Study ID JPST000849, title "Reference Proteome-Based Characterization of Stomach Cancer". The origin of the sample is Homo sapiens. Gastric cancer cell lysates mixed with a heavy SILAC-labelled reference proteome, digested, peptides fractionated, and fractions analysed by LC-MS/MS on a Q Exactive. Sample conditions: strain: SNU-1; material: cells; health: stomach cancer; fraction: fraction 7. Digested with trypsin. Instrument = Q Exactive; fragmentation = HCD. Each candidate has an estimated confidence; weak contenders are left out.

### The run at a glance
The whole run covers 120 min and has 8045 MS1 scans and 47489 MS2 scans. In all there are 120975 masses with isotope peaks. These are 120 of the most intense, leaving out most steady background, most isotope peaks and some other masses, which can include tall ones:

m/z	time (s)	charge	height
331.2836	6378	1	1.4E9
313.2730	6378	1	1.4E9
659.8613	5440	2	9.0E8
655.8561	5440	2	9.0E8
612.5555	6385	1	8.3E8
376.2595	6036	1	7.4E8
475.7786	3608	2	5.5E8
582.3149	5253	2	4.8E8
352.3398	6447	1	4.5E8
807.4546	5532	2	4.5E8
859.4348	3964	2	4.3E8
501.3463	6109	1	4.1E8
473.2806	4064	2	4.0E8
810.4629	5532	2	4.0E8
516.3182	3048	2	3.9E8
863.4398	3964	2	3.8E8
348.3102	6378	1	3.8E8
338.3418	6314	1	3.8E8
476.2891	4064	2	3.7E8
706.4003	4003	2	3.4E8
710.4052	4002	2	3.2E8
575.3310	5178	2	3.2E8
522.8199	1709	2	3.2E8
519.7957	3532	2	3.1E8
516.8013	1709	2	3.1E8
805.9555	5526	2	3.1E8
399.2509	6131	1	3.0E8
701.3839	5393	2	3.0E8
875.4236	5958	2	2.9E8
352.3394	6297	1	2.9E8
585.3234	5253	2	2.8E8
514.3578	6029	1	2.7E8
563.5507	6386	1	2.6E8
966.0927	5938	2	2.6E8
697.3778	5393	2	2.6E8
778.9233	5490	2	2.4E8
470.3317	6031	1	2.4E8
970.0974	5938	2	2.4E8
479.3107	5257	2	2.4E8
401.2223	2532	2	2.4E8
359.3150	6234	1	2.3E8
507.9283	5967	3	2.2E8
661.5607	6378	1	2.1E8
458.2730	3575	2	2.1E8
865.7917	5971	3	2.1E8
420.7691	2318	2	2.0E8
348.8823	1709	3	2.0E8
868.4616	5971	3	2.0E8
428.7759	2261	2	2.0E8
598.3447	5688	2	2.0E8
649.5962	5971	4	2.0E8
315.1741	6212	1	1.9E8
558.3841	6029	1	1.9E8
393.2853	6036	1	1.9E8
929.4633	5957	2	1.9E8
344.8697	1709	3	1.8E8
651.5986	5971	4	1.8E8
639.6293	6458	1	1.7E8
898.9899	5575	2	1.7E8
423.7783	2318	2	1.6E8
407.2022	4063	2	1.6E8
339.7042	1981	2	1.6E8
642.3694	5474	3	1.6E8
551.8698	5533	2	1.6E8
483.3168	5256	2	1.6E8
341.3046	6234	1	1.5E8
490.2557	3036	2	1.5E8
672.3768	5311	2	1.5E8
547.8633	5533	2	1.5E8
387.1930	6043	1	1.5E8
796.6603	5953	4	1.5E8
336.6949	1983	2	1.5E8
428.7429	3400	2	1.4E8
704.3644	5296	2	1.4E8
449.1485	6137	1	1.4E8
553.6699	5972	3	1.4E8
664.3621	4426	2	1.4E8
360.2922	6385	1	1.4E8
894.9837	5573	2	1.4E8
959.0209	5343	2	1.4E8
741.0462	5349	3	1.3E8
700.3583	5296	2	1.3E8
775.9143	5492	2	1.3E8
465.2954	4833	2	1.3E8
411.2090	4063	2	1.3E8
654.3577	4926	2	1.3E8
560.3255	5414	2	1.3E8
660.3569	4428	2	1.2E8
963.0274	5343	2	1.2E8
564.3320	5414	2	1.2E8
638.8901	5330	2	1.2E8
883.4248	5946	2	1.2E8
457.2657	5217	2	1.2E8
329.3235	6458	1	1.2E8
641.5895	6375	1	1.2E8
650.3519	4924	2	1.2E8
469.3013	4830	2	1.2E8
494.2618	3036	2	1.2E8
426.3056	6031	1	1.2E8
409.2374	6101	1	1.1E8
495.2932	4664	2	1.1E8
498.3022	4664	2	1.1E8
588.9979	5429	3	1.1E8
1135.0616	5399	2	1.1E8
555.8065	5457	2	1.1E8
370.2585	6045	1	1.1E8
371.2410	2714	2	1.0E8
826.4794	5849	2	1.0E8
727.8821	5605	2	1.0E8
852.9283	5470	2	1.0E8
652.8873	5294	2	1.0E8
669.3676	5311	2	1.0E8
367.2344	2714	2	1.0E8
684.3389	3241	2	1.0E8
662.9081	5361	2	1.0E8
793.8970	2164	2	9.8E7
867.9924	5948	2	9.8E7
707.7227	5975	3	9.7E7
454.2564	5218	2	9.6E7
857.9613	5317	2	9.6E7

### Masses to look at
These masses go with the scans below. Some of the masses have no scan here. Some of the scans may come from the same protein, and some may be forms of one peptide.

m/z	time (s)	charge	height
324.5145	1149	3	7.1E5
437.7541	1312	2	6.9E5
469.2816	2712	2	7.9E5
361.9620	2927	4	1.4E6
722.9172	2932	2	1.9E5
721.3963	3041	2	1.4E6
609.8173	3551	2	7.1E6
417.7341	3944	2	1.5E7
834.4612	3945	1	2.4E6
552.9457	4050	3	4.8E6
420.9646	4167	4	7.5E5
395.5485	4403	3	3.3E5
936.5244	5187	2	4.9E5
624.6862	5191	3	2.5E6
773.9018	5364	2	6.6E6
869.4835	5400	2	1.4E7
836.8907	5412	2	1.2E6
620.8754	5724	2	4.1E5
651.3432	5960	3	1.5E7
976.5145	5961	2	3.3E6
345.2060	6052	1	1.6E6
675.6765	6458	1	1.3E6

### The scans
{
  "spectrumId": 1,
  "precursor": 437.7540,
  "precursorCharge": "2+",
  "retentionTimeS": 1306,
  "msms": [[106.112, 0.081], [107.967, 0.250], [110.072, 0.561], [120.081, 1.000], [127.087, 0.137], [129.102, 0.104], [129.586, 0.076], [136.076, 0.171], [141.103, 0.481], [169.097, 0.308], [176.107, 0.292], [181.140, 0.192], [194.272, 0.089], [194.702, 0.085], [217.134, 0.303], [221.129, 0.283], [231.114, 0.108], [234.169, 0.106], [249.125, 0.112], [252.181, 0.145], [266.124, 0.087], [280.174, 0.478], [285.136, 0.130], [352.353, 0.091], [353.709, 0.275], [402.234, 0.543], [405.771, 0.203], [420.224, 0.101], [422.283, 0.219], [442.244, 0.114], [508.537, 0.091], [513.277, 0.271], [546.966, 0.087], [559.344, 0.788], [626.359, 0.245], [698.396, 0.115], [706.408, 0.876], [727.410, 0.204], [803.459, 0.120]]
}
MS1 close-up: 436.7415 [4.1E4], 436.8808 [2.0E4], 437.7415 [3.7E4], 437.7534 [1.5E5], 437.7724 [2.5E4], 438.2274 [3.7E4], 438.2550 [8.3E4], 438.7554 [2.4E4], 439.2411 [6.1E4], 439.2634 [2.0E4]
What each peak is: {"181.140": "y(1)", "422.283": "y(3)", "559.344": "y(4)", "280.174": "y(4)²⁺", "706.408": "y(5)", "353.709": "y(5)²⁺", "803.459": "y(6)", "402.234": "y(6)²⁺", "169.097": "b(2)", "141.103": "a(2)", "266.124": "int(HQ)", "285.136": "int(FH)", "110.072": "Imm-H", "120.081": "Imm-F"}
ID: APFHQLR[Label:13C(6)] [99%]
Protein: SWI/SNF-related matrix-associated actin-dependent regulator of chromatin subfamily A member 5 (SMARCA5, O60264) (or a close relative)

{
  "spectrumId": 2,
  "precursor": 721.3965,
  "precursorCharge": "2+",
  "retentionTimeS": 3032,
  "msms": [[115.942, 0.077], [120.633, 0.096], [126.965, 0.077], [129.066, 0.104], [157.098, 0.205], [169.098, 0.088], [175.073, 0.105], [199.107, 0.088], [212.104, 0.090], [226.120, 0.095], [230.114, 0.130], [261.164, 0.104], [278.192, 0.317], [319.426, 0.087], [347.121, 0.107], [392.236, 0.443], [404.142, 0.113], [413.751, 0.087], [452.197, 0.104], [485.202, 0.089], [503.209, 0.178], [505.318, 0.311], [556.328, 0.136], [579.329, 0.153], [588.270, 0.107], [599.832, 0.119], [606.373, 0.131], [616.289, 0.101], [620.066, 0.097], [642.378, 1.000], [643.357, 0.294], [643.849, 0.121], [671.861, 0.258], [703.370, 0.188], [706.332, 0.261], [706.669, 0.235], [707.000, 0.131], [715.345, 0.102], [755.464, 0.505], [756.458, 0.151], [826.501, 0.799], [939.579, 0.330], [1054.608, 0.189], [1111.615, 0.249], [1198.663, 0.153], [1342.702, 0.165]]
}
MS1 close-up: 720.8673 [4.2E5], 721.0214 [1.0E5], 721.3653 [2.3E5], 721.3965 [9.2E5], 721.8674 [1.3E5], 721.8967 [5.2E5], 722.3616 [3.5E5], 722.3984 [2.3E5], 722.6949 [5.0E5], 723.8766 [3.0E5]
What each peak is: {"278.192": "y(2)", "392.236": "y(3)", "505.318": "y(4)", "642.378": "y(5)", "755.464": "y(6)", "826.501": "y(7)", "413.751": "y(7)²⁺", "939.579": "y(8)", "1054.608": "y(9)", "1111.615": "y(10)", "556.328": "y(10)²⁺", "1198.663": "y(11)", "599.832": "y(11)²⁺", "643.357": "y(12)²⁺", "1342.702": "y(13)", "671.861": "y(13)²⁺", "157.098": "b(2)", "503.209": "b(6)", "616.289": "b(7)", "261.164": "y(2)-NH3", "226.120": "b(3)-H2O", "485.202": "b(6)-H2O", "175.073": "int(SS)", "212.104": "int(NP)", "347.121": "int(SSGD)"}
ID: VGSSGDIALHINPR[Label:13C(6)] [99%]
Protein: Galectin-4 (LGALS4, P56470)

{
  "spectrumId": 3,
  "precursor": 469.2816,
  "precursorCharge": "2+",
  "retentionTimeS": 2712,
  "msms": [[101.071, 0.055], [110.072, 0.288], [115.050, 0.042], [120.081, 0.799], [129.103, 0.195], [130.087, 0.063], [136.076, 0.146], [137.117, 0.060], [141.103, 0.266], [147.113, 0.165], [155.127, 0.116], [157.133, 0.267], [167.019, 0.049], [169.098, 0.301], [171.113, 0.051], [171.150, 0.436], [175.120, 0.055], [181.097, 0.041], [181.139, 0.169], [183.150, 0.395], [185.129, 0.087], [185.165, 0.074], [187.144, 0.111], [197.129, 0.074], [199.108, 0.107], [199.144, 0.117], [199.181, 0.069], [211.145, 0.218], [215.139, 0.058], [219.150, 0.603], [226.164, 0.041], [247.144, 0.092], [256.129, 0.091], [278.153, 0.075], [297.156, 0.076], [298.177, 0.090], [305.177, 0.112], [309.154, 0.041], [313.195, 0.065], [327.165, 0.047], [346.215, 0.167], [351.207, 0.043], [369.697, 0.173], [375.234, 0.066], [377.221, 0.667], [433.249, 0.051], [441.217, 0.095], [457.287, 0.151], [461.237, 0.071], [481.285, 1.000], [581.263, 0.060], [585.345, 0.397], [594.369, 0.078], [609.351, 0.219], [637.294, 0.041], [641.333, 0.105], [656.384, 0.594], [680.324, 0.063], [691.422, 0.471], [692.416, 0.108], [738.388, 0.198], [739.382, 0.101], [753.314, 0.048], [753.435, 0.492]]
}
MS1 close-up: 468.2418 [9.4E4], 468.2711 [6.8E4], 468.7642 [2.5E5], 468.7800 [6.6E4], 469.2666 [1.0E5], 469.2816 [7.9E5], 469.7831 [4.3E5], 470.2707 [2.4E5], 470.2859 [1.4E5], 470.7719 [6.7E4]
What each peak is: {"181.139": "y(1)", "457.287": "y(3)", "585.345": "y(4)", "656.384": "y(5)", "753.435": "y(6)", "377.221": "y(6)²⁺", "185.129": "b(2)", "157.133": "a(2)", "297.156": "int(PAQ)", "101.071": "Imm-Q", "136.076": "Imm-Y"}
ID: LAPAQYIR[Label:13C(6)] [99%]
Protein: SNW domain-containing protein 1 (SNW1, Q13573)

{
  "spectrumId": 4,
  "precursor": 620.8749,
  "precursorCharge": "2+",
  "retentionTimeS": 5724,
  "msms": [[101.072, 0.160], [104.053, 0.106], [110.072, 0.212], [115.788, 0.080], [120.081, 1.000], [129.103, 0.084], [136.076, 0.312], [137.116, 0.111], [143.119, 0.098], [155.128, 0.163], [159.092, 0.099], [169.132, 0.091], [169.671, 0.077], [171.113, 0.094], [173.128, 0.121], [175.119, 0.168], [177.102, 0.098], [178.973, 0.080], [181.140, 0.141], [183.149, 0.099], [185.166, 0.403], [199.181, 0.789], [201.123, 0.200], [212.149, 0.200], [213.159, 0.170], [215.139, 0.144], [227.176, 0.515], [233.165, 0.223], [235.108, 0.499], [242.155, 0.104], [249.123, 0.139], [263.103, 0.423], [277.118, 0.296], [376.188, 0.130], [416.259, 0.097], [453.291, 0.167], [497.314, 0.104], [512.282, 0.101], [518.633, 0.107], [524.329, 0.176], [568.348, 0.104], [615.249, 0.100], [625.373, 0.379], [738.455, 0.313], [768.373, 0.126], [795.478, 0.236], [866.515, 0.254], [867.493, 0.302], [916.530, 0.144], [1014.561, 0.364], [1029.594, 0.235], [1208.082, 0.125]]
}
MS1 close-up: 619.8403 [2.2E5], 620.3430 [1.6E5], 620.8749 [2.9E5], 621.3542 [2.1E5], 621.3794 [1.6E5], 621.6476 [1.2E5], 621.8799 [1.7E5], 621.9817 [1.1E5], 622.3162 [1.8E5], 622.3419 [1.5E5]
What each peak is: {"155.128": "y(1)", "212.149": "y(2)", "453.291": "y(5)", "524.329": "y(6)", "625.373": "y(7)", "738.455": "y(8)", "867.493": "y(9)", "1014.561": "y(10)", "227.176": "b(2)", "916.530": "b(9)", "1029.594": "b(10)", "137.116": "y(1)-H2O", "199.181": "a(2)", "143.119": "int(LG-CO)", "171.113": "int(LG)", "215.139": "int(IT)", "249.123": "int(FE-CO)", "277.118": "int(FE)", "120.081": "Imm-F"}
ID: ILFEITAGALGK[Label:13C(6)15N(2)] [99%]
Protein: Charged multivesicular body protein 3 (CHMP3, Q9Y3E7)

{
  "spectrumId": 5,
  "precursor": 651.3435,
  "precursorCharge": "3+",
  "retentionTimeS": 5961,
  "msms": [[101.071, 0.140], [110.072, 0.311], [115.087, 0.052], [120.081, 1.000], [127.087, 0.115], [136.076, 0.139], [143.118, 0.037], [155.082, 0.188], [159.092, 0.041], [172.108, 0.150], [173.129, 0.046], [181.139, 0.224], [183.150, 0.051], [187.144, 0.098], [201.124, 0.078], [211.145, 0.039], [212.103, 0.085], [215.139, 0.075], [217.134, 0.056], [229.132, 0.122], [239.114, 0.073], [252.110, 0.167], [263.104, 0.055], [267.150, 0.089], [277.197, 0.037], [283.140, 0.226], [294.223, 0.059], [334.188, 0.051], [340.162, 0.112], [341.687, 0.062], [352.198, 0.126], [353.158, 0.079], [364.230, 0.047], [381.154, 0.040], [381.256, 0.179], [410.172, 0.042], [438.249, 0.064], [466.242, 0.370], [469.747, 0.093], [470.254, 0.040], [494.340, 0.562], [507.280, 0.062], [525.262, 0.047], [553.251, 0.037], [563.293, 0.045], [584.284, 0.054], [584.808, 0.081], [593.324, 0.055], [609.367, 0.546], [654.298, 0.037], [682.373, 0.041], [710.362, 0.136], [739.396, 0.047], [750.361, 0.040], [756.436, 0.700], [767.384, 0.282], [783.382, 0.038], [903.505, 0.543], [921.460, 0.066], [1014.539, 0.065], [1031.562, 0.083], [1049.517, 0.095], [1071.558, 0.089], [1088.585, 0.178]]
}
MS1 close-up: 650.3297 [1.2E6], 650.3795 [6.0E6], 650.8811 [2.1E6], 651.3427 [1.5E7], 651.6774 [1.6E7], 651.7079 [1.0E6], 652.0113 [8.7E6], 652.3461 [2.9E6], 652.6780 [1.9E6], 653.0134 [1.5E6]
What each peak is: {"181.139": "y(1)", "294.223": "y(2)", "381.256": "y(3)", "494.340": "y(4)", "609.367": "y(5)", "756.436": "y(6)", "903.505": "y(7)", "1031.562": "y(8)", "1088.585": "y(9)", "593.324": "y(10)²⁺", "215.139": "b(2)", "352.198": "b(3)", "466.242": "b(4)", "563.293": "b(5)", "710.362": "b(6)", "767.384": "b(7)", "921.460": "b(9)", "1049.517": "b(10)", "525.262": "b(10)²⁺", "277.197": "y(2)-NH3", "364.230": "y(3)-NH3", "1014.539": "y(8)-NH3", "507.280": "y(8)-H2O²⁺", "1071.558": "y(9)-NH3", "584.808": "y(10)-NH3²⁺", "334.188": "b(3)-H2O", "750.361": "b(7)-NH3", "187.144": "a(2)", "438.249": "a(4)", "682.373": "a(6)", "127.087": "int(GP-CO)", "155.082": "int(GP)", "173.129": "int(LS-CO)", "201.124": "int(LS)", "212.103": "int(NP)", "239.114": "int(TH)", "252.110": "int(HN)", "263.104": "int(FD)", "283.140": "int(PGQ)", "340.162": "int(GPGQ)", "353.158": "int(THN)", "410.172": "int(FFD)", "584.284": "int(PFGPGQ)", "101.071": "Imm-Q", "110.072": "Imm-H", "120.081": "Imm-F"}
ID: ITHNPFGPGQFFDLSIR[Label:13C(6)] [99%]
Protein: Galectin-4 (LGALS4, P56470)

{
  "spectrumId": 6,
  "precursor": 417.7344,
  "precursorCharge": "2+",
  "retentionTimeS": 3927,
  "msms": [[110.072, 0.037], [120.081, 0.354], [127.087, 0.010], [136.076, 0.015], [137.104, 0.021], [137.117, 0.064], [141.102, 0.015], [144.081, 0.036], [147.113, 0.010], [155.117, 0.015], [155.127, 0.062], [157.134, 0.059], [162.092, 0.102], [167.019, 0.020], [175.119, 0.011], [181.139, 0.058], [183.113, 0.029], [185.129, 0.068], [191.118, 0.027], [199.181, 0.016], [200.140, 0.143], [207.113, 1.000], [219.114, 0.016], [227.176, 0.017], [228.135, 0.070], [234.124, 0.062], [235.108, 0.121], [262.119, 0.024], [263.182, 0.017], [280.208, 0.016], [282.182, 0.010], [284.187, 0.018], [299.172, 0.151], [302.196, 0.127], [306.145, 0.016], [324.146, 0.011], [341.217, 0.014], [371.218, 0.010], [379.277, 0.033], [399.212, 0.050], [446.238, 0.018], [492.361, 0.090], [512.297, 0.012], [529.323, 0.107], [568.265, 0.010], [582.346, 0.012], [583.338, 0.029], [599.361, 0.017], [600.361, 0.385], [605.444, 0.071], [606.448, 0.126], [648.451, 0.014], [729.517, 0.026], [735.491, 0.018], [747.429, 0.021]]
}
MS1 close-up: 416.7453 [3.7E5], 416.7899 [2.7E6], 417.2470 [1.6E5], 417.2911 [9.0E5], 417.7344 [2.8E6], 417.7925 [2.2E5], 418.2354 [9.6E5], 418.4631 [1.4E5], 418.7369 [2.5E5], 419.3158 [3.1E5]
What each peak is: {"155.127": "y(1)", "302.196": "y(2)", "529.323": "y(4)", "600.361": "y(5)", "747.429": "y(6)", "235.108": "b(2)", "306.145": "b(3)", "137.117": "y(1)-H2O", "284.187": "y(2)-H2O", "399.212": "y(3)-NH3", "512.297": "y(4)-NH3", "583.338": "y(5)-NH3", "207.113": "a(2)", "157.134": "int(AI-CO)", "185.129": "int(AI)", "191.118": "int(FA-CO)", "200.140": "int(IN-CO)", "219.114": "int(FA)", "228.135": "int(IN)", "234.124": "int(NF-CO)", "262.119": "int(NF)", "299.172": "int(AIN)", "446.238": "int(FAIN)", "120.081": "Imm-F"}
ID: SFAINFK[Label:13C(6)15N(2)] [99%]
Protein: Galectin-4 (LGALS4, P56470)

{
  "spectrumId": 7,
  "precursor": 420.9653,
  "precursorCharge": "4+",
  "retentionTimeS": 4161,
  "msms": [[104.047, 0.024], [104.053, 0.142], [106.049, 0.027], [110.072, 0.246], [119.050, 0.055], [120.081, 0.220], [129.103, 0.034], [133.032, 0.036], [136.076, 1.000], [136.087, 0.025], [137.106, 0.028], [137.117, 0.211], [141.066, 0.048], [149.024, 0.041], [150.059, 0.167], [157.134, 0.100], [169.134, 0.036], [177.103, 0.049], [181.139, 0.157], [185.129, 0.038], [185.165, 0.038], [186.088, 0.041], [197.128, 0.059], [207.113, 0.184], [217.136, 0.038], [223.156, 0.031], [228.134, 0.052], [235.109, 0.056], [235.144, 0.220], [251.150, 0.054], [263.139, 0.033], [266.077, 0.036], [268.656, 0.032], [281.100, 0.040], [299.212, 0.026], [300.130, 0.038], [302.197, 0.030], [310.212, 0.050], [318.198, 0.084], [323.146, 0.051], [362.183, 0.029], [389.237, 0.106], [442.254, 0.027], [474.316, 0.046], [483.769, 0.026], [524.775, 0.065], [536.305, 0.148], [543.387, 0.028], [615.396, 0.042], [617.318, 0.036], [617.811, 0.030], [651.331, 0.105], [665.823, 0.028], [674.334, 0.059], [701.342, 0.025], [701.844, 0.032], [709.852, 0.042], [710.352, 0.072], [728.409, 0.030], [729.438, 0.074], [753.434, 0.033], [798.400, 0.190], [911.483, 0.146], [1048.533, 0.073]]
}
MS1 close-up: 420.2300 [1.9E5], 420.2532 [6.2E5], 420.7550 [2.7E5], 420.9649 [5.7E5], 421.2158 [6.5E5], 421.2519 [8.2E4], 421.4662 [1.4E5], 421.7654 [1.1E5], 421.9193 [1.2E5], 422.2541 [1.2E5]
What each peak is: {"181.139": "y(1)", "318.198": "y(2)", "389.237": "y(3)", "536.305": "y(4)", "268.656": "y(4)²⁺", "651.331": "y(5)", "798.400": "y(6)", "911.483": "y(7)", "1048.533": "y(8)", "524.775": "y(8)²⁺", "617.318": "y(10)²⁺", "674.334": "y(11)²⁺", "709.852": "y(12)²⁺", "263.139": "b(2)", "665.823": "y(11)-NH3²⁺", "701.342": "y(12)-NH3²⁺", "235.144": "a(2)", "186.088": "int(AN)", "207.113": "int(YA-CO)", "223.156": "int(HL-CO)", "235.109": "int(YA)", "251.150": "int(HL)", "300.130": "int(NGQ)", "323.146": "int(GQH)", "110.072": "Imm-H", "120.081": "Imm-F", "136.076": "Imm-Y", "701.844": "y(12)-NH3²⁺ isotope", "710.352": "y(12)²⁺ isotope"}
ID: VYANGQHLFDFAHR[Label:13C(6)] [99%]
Protein: Galectin-4 (LGALS4, P56470)

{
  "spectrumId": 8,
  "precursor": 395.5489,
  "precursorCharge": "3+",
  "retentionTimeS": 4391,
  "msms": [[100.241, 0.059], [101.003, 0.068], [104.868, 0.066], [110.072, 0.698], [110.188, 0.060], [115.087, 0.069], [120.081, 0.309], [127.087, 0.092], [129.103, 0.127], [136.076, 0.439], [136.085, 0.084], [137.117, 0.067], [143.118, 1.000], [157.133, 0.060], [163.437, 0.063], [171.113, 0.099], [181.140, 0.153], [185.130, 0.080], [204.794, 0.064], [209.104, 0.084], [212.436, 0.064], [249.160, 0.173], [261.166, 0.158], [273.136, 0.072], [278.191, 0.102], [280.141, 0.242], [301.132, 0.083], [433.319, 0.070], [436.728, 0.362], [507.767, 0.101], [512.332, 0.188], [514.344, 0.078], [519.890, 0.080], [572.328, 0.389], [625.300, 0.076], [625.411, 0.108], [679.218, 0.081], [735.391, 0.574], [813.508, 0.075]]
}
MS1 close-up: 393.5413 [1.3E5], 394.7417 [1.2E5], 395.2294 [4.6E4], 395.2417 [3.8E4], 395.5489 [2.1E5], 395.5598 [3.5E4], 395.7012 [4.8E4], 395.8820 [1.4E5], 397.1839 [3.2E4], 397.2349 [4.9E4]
What each peak is: {"181.140": "y(1)", "278.191": "y(2)", "572.328": "y(4)", "735.391": "y(5)", "436.728": "y(6)²⁺", "507.767": "y(8)²⁺", "171.113": "b(2)", "261.166": "y(2)-NH3", "143.118": "a(2)", "157.133": "int(LA-CO)", "185.130": "int(LA)", "209.104": "int(AH)", "273.136": "int(HY-CO)", "280.141": "int(AAH)", "301.132": "int(HY)", "110.072": "Imm-H", "120.081": "Imm-F", "136.076": "Imm-Y"}
ID: GLAAHYFFPR[Label:13C(6)] [99%]
Protein: AP-3 complex subunit beta-1 (AP3B1, O00203)

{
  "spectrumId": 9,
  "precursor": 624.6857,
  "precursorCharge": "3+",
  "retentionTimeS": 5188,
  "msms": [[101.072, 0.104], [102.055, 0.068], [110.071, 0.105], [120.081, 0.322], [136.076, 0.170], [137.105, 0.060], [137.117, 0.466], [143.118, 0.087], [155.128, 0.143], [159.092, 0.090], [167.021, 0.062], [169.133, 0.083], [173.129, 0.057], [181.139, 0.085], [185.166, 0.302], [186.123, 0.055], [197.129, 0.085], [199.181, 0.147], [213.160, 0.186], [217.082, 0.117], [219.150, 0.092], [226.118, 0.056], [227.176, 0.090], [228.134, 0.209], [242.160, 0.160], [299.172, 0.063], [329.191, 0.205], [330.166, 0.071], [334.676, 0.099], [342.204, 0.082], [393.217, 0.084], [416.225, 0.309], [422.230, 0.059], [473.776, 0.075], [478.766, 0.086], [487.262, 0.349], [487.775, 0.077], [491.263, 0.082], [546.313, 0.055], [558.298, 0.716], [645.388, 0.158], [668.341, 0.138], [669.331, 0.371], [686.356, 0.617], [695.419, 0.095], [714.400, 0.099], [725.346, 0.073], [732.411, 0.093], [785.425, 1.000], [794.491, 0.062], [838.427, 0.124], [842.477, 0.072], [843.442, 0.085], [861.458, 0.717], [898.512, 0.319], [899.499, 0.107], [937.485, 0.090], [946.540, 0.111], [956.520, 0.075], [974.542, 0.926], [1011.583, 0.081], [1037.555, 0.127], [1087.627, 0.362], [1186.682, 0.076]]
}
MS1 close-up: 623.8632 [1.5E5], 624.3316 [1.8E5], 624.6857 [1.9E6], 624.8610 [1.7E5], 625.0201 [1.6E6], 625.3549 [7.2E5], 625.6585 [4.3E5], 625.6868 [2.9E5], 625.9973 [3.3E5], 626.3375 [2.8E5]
What each peak is: {"155.128": "y(1)", "242.160": "y(2)", "329.191": "y(3)", "416.225": "y(4)", "487.262": "y(5)", "558.298": "y(6)", "686.356": "y(7)", "785.425": "y(8)", "393.217": "y(8)²⁺", "898.512": "y(9)", "1011.583": "y(10)", "546.313": "b(6)", "645.388": "b(7)", "732.411": "b(8)", "861.458": "b(9)", "974.542": "b(10)", "487.775": "b(10)²⁺", "1087.627": "b(11)", "1186.682": "b(12)", "137.117": "y(1)-H2O", "668.341": "y(7)-H2O", "669.331": "y(7)-NH3", "334.676": "y(7)-H2O²⁺", "714.400": "b(8)-H2O", "843.442": "b(9)-H2O", "422.230": "b(9)-H2O²⁺", "956.520": "b(10)-H2O", "478.766": "b(10)-H2O²⁺", "946.540": "a(10)", "185.166": "int(IV-CO)", "199.181": "int(LI-CO)", "213.160": "int(IV)", "217.082": "int(SE)", "226.118": "int(PAG)", "227.176": "int(LI)", "228.134": "int(VQ)", "299.172": "int(VQA)", "330.166": "int(SEL)", "101.072": "Imm-Q", "102.055": "Imm-E"}
ID: K[Label:13C(6)15N(2)]PAGPSVSELIVQAASSSK[Label:13C(6)15N(2)] [99%]
Protein: Histone H1.1 (H1-1, Q02539)

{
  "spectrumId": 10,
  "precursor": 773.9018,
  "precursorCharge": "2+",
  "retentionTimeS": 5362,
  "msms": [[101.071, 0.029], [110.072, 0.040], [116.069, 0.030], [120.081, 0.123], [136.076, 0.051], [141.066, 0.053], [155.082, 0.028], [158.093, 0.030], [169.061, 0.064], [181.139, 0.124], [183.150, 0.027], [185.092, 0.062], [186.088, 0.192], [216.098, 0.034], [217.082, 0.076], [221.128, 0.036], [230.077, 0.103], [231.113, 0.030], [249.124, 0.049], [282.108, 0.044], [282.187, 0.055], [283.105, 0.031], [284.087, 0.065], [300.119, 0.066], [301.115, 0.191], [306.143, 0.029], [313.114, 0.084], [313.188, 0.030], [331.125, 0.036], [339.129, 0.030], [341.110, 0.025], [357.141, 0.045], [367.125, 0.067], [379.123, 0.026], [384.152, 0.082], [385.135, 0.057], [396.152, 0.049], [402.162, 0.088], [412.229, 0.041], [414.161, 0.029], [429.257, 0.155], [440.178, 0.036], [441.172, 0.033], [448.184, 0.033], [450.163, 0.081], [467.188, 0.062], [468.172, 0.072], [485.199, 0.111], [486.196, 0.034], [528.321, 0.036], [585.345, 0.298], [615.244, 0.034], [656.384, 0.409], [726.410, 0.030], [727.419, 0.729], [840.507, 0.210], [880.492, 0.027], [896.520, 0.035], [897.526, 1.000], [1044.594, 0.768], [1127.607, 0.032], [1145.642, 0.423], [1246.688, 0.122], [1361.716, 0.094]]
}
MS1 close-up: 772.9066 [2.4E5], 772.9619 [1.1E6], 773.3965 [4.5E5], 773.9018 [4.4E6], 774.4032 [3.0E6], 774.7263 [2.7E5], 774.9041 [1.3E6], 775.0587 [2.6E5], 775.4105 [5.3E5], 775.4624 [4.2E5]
What each peak is: {"181.139": "y(1)", "282.187": "y(2)", "429.257": "y(3)", "528.321": "y(4)", "585.345": "y(5)", "656.384": "y(6)", "727.419": "y(7)", "840.507": "y(8)", "897.526": "y(9)", "1044.594": "y(10)", "1145.642": "y(11)", "1246.688": "y(12)", "1361.716": "y(13)", "186.088": "b(2)", "301.115": "b(3)", "402.162": "b(4)", "412.229": "y(3)-NH3", "880.492": "y(9)-NH3", "169.061": "b(2)-NH3", "283.105": "b(3)-H2O", "284.087": "b(3)-NH3", "384.152": "b(4)-H2O", "385.135": "b(4)-NH3", "485.199": "b(5)-H2O", "158.093": "a(2)", "217.082": "int(DT)", "221.128": "int(TF-CO)", "230.077": "int(ND)", "231.113": "int(TF-H2O)", "249.124": "int(TF)", "306.143": "int(TFG)", "313.114": "int(NDT-H2O)", "313.188": "int(GLAA)", "331.125": "int(NDT)", "120.081": "Imm-F"}
ID: ANDTTFGLAAGVFTR[Label:13C(6)] [99%]
Protein: 4-trimethylaminobutyraldehyde dehydrogenase (ALDH9A1, P49189)

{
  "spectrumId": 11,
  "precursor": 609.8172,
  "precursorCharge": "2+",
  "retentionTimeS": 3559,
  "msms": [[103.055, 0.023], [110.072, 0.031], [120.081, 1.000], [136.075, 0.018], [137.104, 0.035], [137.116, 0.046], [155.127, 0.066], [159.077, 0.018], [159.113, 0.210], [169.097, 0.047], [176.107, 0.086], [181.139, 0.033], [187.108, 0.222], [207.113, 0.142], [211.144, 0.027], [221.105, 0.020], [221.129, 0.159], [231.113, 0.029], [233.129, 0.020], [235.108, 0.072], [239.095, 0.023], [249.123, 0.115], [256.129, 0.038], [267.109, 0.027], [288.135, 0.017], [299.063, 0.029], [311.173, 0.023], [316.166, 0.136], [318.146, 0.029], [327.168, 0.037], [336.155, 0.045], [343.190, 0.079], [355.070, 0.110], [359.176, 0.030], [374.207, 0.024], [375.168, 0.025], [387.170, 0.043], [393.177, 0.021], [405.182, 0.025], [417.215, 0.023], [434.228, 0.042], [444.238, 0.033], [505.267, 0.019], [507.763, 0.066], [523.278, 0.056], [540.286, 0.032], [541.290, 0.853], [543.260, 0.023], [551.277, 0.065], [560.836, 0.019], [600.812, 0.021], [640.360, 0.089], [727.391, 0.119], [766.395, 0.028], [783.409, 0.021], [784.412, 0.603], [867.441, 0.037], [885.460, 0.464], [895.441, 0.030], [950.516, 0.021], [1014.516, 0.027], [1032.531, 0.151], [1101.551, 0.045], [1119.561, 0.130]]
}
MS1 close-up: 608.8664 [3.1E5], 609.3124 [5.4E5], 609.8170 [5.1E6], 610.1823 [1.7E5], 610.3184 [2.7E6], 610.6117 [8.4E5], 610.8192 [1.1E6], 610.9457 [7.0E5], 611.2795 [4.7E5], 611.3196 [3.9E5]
What each peak is: {"155.127": "y(1)", "343.190": "y(3)", "444.238": "y(4)", "541.290": "y(5)", "640.360": "y(6)", "727.391": "y(7)", "784.412": "y(8)", "885.460": "y(9)", "1032.531": "y(10)", "1119.561": "y(11)", "187.108": "b(2)", "137.116": "y(1)-H2O", "523.278": "y(5)-H2O", "766.395": "y(8)-H2O", "434.228": "y(9)-H2O²⁺", "1014.516": "y(10)-H2O", "507.763": "y(10)-H2O²⁺", "1101.551": "y(11)-H2O", "551.277": "y(11)-H2O²⁺", "169.097": "b(2)-H2O", "316.166": "b(3)-H2O", "417.215": "b(4)-H2O", "159.113": "a(2)", "600.812": "prec-H2O²⁺", "159.077": "int(TG)", "207.113": "int(SF-CO)", "221.129": "int(FT-CO)", "231.113": "int(FT-H2O)", "235.108": "int(SF)", "249.123": "int(FT)", "256.129": "int(PTG)", "318.146": "int(SFT-H2O)", "336.155": "int(SFT)", "387.170": "int(PTGM)", "393.177": "int(SFTG)", "120.081": "Imm-F"}
ID: VSFTGSVPTGMK[Label:13C(6)15N(2)] [99%]
Protein: 4-trimethylaminobutyraldehyde dehydrogenase (ALDH9A1, P49189)

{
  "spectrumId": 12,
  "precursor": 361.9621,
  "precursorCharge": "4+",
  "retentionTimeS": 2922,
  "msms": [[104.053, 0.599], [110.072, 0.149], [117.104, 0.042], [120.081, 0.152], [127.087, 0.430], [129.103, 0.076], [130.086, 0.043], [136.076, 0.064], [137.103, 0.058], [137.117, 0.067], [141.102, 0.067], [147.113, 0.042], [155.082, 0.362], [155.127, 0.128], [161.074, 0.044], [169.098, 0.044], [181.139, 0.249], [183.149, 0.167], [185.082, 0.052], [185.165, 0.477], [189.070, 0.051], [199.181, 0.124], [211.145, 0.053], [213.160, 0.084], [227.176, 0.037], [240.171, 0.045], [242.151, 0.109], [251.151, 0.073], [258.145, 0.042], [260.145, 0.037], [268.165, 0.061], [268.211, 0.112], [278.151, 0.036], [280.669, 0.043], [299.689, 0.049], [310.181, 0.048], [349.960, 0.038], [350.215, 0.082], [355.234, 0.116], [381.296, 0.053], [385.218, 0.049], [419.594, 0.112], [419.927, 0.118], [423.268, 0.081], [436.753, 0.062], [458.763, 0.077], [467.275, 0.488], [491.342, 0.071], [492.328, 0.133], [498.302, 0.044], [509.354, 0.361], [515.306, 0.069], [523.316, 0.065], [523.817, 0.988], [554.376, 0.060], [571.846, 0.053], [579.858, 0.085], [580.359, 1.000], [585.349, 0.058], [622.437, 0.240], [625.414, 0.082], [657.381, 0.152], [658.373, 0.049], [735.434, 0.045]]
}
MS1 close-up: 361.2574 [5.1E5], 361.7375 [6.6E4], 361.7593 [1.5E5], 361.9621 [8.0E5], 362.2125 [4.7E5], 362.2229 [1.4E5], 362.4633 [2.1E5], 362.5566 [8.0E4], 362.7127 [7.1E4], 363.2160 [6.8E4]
What each peak is: {"181.139": "y(1)", "310.181": "y(2)", "423.268": "y(3)", "280.669": "y(4)²⁺", "657.381": "y(5)", "467.275": "y(7)²⁺", "523.817": "y(8)²⁺", "580.359": "y(9)²⁺", "419.594": "y(10)³⁺", "189.070": "b(2)", "458.763": "y(7)-NH3²⁺", "515.306": "y(8)-NH3²⁺", "571.846": "y(9)-NH3²⁺", "161.074": "a(2)", "127.087": "int(GP-CO)", "155.082": "int(GP)", "183.149": "int(PL-CO)", "199.181": "int(LI-CO)", "211.145": "int(PL)", "227.176": "int(LI)", "251.151": "int(HL)", "268.165": "int(GPL)", "104.053": "Imm-M", "110.072": "Imm-H", "419.927": "y(10)³⁺ isotope"}
ID: MGPLINR[Label:13C(6)]PHLER[Label:13C(6)] [99%]
Protein: 4-trimethylaminobutyraldehyde dehydrogenase (ALDH9A1, P49189)

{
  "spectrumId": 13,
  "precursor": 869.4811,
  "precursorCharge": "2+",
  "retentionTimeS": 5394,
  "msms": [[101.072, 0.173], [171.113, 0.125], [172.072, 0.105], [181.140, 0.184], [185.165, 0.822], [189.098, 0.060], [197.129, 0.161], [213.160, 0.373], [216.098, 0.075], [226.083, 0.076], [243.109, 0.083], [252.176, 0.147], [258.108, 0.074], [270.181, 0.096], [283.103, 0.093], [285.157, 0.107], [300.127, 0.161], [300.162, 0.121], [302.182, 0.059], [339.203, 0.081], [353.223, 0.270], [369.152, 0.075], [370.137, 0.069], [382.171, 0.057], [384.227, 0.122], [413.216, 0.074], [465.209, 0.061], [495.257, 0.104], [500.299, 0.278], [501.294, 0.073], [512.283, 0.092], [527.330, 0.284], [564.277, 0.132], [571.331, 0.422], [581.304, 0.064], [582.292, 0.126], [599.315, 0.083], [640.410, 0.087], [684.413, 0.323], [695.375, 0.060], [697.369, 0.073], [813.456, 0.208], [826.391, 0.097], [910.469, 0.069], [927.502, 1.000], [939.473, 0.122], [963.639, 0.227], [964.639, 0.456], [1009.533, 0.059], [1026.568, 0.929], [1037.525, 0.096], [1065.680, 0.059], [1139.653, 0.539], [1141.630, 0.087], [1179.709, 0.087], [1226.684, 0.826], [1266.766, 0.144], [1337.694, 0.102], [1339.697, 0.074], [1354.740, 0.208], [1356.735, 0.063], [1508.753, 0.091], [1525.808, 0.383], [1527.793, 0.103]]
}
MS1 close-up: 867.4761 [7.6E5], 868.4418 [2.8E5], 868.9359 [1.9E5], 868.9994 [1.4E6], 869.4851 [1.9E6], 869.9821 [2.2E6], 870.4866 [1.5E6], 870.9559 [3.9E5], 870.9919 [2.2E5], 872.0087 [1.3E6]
What each peak is: {"181.140": "y(1)", "252.176": "y(2)", "353.223": "y(3)", "571.331": "y(5)", "684.413": "y(6)", "813.456": "y(7)", "927.502": "y(8)", "1026.568": "y(9)", "1139.653": "y(10)", "1226.684": "y(11)", "1354.740": "y(12)", "1525.808": "y(14)", "213.160": "b(2)", "270.181": "b(3)", "384.227": "b(4)", "512.283": "b(5)", "599.315": "b(6)", "910.469": "y(8)-NH3", "1009.533": "y(9)-NH3", "495.257": "b(5)-NH3", "581.304": "b(6)-H2O", "582.292": "b(6)-NH3", "695.375": "b(7)-NH3", "1037.525": "b(10)-NH3", "185.165": "a(2)", "171.113": "int(IG)", "172.072": "int(GN)", "216.098": "int(QS)", "243.109": "int(NQ)", "285.157": "int(IGN)", "413.216": "int(IGNQ)", "101.072": "Imm-Q"}
ID: VIGNQSLVNELAFTAR[Label:13C(6)] [99%]
Protein: Delta(3,5)-Delta(2,4)-dienoyl-CoA isomerase, mitochondrial (ECH1, Q13011)

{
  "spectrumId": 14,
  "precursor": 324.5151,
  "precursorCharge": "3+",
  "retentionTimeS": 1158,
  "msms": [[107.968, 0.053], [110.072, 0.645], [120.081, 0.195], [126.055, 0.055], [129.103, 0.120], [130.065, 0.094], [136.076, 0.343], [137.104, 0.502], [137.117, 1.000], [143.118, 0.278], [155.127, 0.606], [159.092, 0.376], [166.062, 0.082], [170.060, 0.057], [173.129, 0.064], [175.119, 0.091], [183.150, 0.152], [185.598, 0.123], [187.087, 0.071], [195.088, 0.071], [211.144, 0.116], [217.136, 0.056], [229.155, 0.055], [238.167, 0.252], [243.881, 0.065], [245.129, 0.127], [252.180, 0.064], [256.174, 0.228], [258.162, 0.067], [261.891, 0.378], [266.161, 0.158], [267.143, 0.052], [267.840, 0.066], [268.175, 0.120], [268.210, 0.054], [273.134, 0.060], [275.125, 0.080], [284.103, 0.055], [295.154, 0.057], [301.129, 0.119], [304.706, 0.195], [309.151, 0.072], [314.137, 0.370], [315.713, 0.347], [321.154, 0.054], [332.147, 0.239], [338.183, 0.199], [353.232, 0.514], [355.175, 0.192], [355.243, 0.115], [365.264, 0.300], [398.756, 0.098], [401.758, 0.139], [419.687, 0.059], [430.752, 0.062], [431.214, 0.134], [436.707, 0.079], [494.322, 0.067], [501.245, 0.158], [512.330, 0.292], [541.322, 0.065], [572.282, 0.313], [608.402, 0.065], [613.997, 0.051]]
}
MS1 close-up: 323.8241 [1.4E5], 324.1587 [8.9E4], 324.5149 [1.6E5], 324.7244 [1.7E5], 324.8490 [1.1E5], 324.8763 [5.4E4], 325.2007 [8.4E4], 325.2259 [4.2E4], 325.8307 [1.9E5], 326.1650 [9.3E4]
What each peak is: {"155.127": "y(1)", "256.174": "y(2)", "355.243": "y(3)", "541.322": "y(4)", "195.088": "b(2)", "332.147": "b(3)", "431.214": "b(4)", "309.151": "b(5)²⁺", "137.117": "y(1)-H2O", "238.167": "y(2)-H2O", "314.137": "b(3)-H2O", "110.072": "Imm-H", "159.092": "Imm-W"}
ID: GHHVWVTK[Label:13C(6)15N(2)] [99%]
Protein: Large ribosomal subunit protein mL46 (MRPL46, Q9H2W6)

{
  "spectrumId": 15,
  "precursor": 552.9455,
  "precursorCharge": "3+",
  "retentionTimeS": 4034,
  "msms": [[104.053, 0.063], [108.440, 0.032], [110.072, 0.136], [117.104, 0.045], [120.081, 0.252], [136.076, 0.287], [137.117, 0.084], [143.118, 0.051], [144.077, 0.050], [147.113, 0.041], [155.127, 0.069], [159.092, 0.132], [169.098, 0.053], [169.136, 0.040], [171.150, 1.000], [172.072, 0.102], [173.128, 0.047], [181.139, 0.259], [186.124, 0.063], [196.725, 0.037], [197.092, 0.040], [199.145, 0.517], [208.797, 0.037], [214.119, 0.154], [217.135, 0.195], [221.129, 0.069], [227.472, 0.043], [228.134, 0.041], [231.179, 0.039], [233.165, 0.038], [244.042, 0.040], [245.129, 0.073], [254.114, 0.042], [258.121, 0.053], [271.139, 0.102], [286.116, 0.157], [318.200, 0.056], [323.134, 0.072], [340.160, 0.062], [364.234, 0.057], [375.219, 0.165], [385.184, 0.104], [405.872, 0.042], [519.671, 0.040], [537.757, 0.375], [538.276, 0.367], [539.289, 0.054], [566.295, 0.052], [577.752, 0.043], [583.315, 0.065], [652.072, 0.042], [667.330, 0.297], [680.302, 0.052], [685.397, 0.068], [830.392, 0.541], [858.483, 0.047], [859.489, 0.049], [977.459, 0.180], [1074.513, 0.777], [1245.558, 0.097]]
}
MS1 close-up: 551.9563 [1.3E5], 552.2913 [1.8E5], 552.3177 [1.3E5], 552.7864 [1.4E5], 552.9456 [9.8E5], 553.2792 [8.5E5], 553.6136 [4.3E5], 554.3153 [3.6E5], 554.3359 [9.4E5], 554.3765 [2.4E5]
What each peak is: {"181.139": "y(1)", "318.200": "y(2)", "375.219": "y(3)", "538.276": "y(4)", "667.330": "y(5)", "830.392": "y(6)", "977.459": "y(7)", "1074.513": "y(8)", "537.757": "y(8)²⁺", "1245.558": "y(10)", "680.302": "y(11)²⁺", "199.145": "b(2)", "583.315": "b(6)", "566.295": "b(6)-NH3", "171.150": "a(2)", "144.077": "int(NG-CO)", "172.072": "int(NG)", "186.124": "int(VN-CO)", "214.119": "int(VN)", "217.135": "int(PF-CO)", "245.129": "int(PF)", "271.139": "int(VNG)", "286.116": "int(NGN)", "385.184": "int(VNGN)", "110.072": "Imm-H", "120.081": "Imm-F", "136.076": "Imm-Y"}
ID: VVVNGNPFYEYGHR[Label:13C(6)] [99%]
Protein: Galectin-4 (LGALS4, P56470)

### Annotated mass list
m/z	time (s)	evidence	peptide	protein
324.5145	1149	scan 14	GHHVWVTK[Label:13C(6)15N(2)]	MRPL46
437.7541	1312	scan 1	APFHQLR[Label:13C(6)]	SMARCA5 (or a close relative)
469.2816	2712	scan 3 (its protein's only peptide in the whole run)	LAPAQYIR[Label:13C(6)]	SNW1 (rests on one peptide)
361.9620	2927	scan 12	MGPLINR[Label:13C(6)]PHLER[Label:13C(6)]	ALDH9A1
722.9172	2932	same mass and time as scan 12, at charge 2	MGPLINR[Label:13C(6)]PHLER[Label:13C(6)]	ALDH9A1
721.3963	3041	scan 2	VGSSGDIALHINPR[Label:13C(6)]	LGALS4
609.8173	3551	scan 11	VSFTGSVPTGMK[Label:13C(6)15N(2)]	ALDH9A1
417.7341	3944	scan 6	SFAINFK[Label:13C(6)15N(2)]	LGALS4
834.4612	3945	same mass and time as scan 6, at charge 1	SFAINFK[Label:13C(6)15N(2)]	LGALS4
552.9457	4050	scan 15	VVVNGNPFYEYGHR[Label:13C(6)]	LGALS4
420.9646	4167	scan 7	VYANGQHLFDFAHR[Label:13C(6)]	LGALS4
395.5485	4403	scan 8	GLAAHYFFPR[Label:13C(6)]	AP3B1
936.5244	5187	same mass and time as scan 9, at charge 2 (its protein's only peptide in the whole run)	K[Label:13C(6)15N(2)]PAGPSVSELIVQAASSSK[Label:13C(6)15N(2)]	H1-1 (rests on one peptide)
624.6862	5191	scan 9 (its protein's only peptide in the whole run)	K[Label:13C(6)15N(2)]PAGPSVSELIVQAASSSK[Label:13C(6)15N(2)]	H1-1 (rests on one peptide)
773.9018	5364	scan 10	ANDTTFGLAAGVFTR[Label:13C(6)]	ALDH9A1
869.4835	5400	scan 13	VIGNQSLVNELAFTAR[Label:13C(6)]	ECH1
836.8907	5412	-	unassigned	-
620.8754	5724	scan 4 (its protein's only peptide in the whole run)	ILFEITAGALGK[Label:13C(6)15N(2)]	CHMP3 (rests on one peptide)
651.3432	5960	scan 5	ITHNPFGPGQFFDLSIR[Label:13C(6)]	LGALS4
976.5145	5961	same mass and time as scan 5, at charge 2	ITHNPFGPGQFFDLSIR[Label:13C(6)]	LGALS4
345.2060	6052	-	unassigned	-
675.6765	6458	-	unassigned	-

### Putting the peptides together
- Scans 2, 5, 6, 7 and 15: 5 peptides of Galectin-4 (LGALS4, P56470). These scans cover residues 114-127, 220-240, 263-279 and 287-300 of its 323 residues.
- Scans 10, 11 and 12: 3 peptides of 4-trimethylaminobutyraldehyde dehydrogenase (ALDH9A1, P49189). These scans cover residues 228-239, 327-338 and 412-426 of its 494 residues.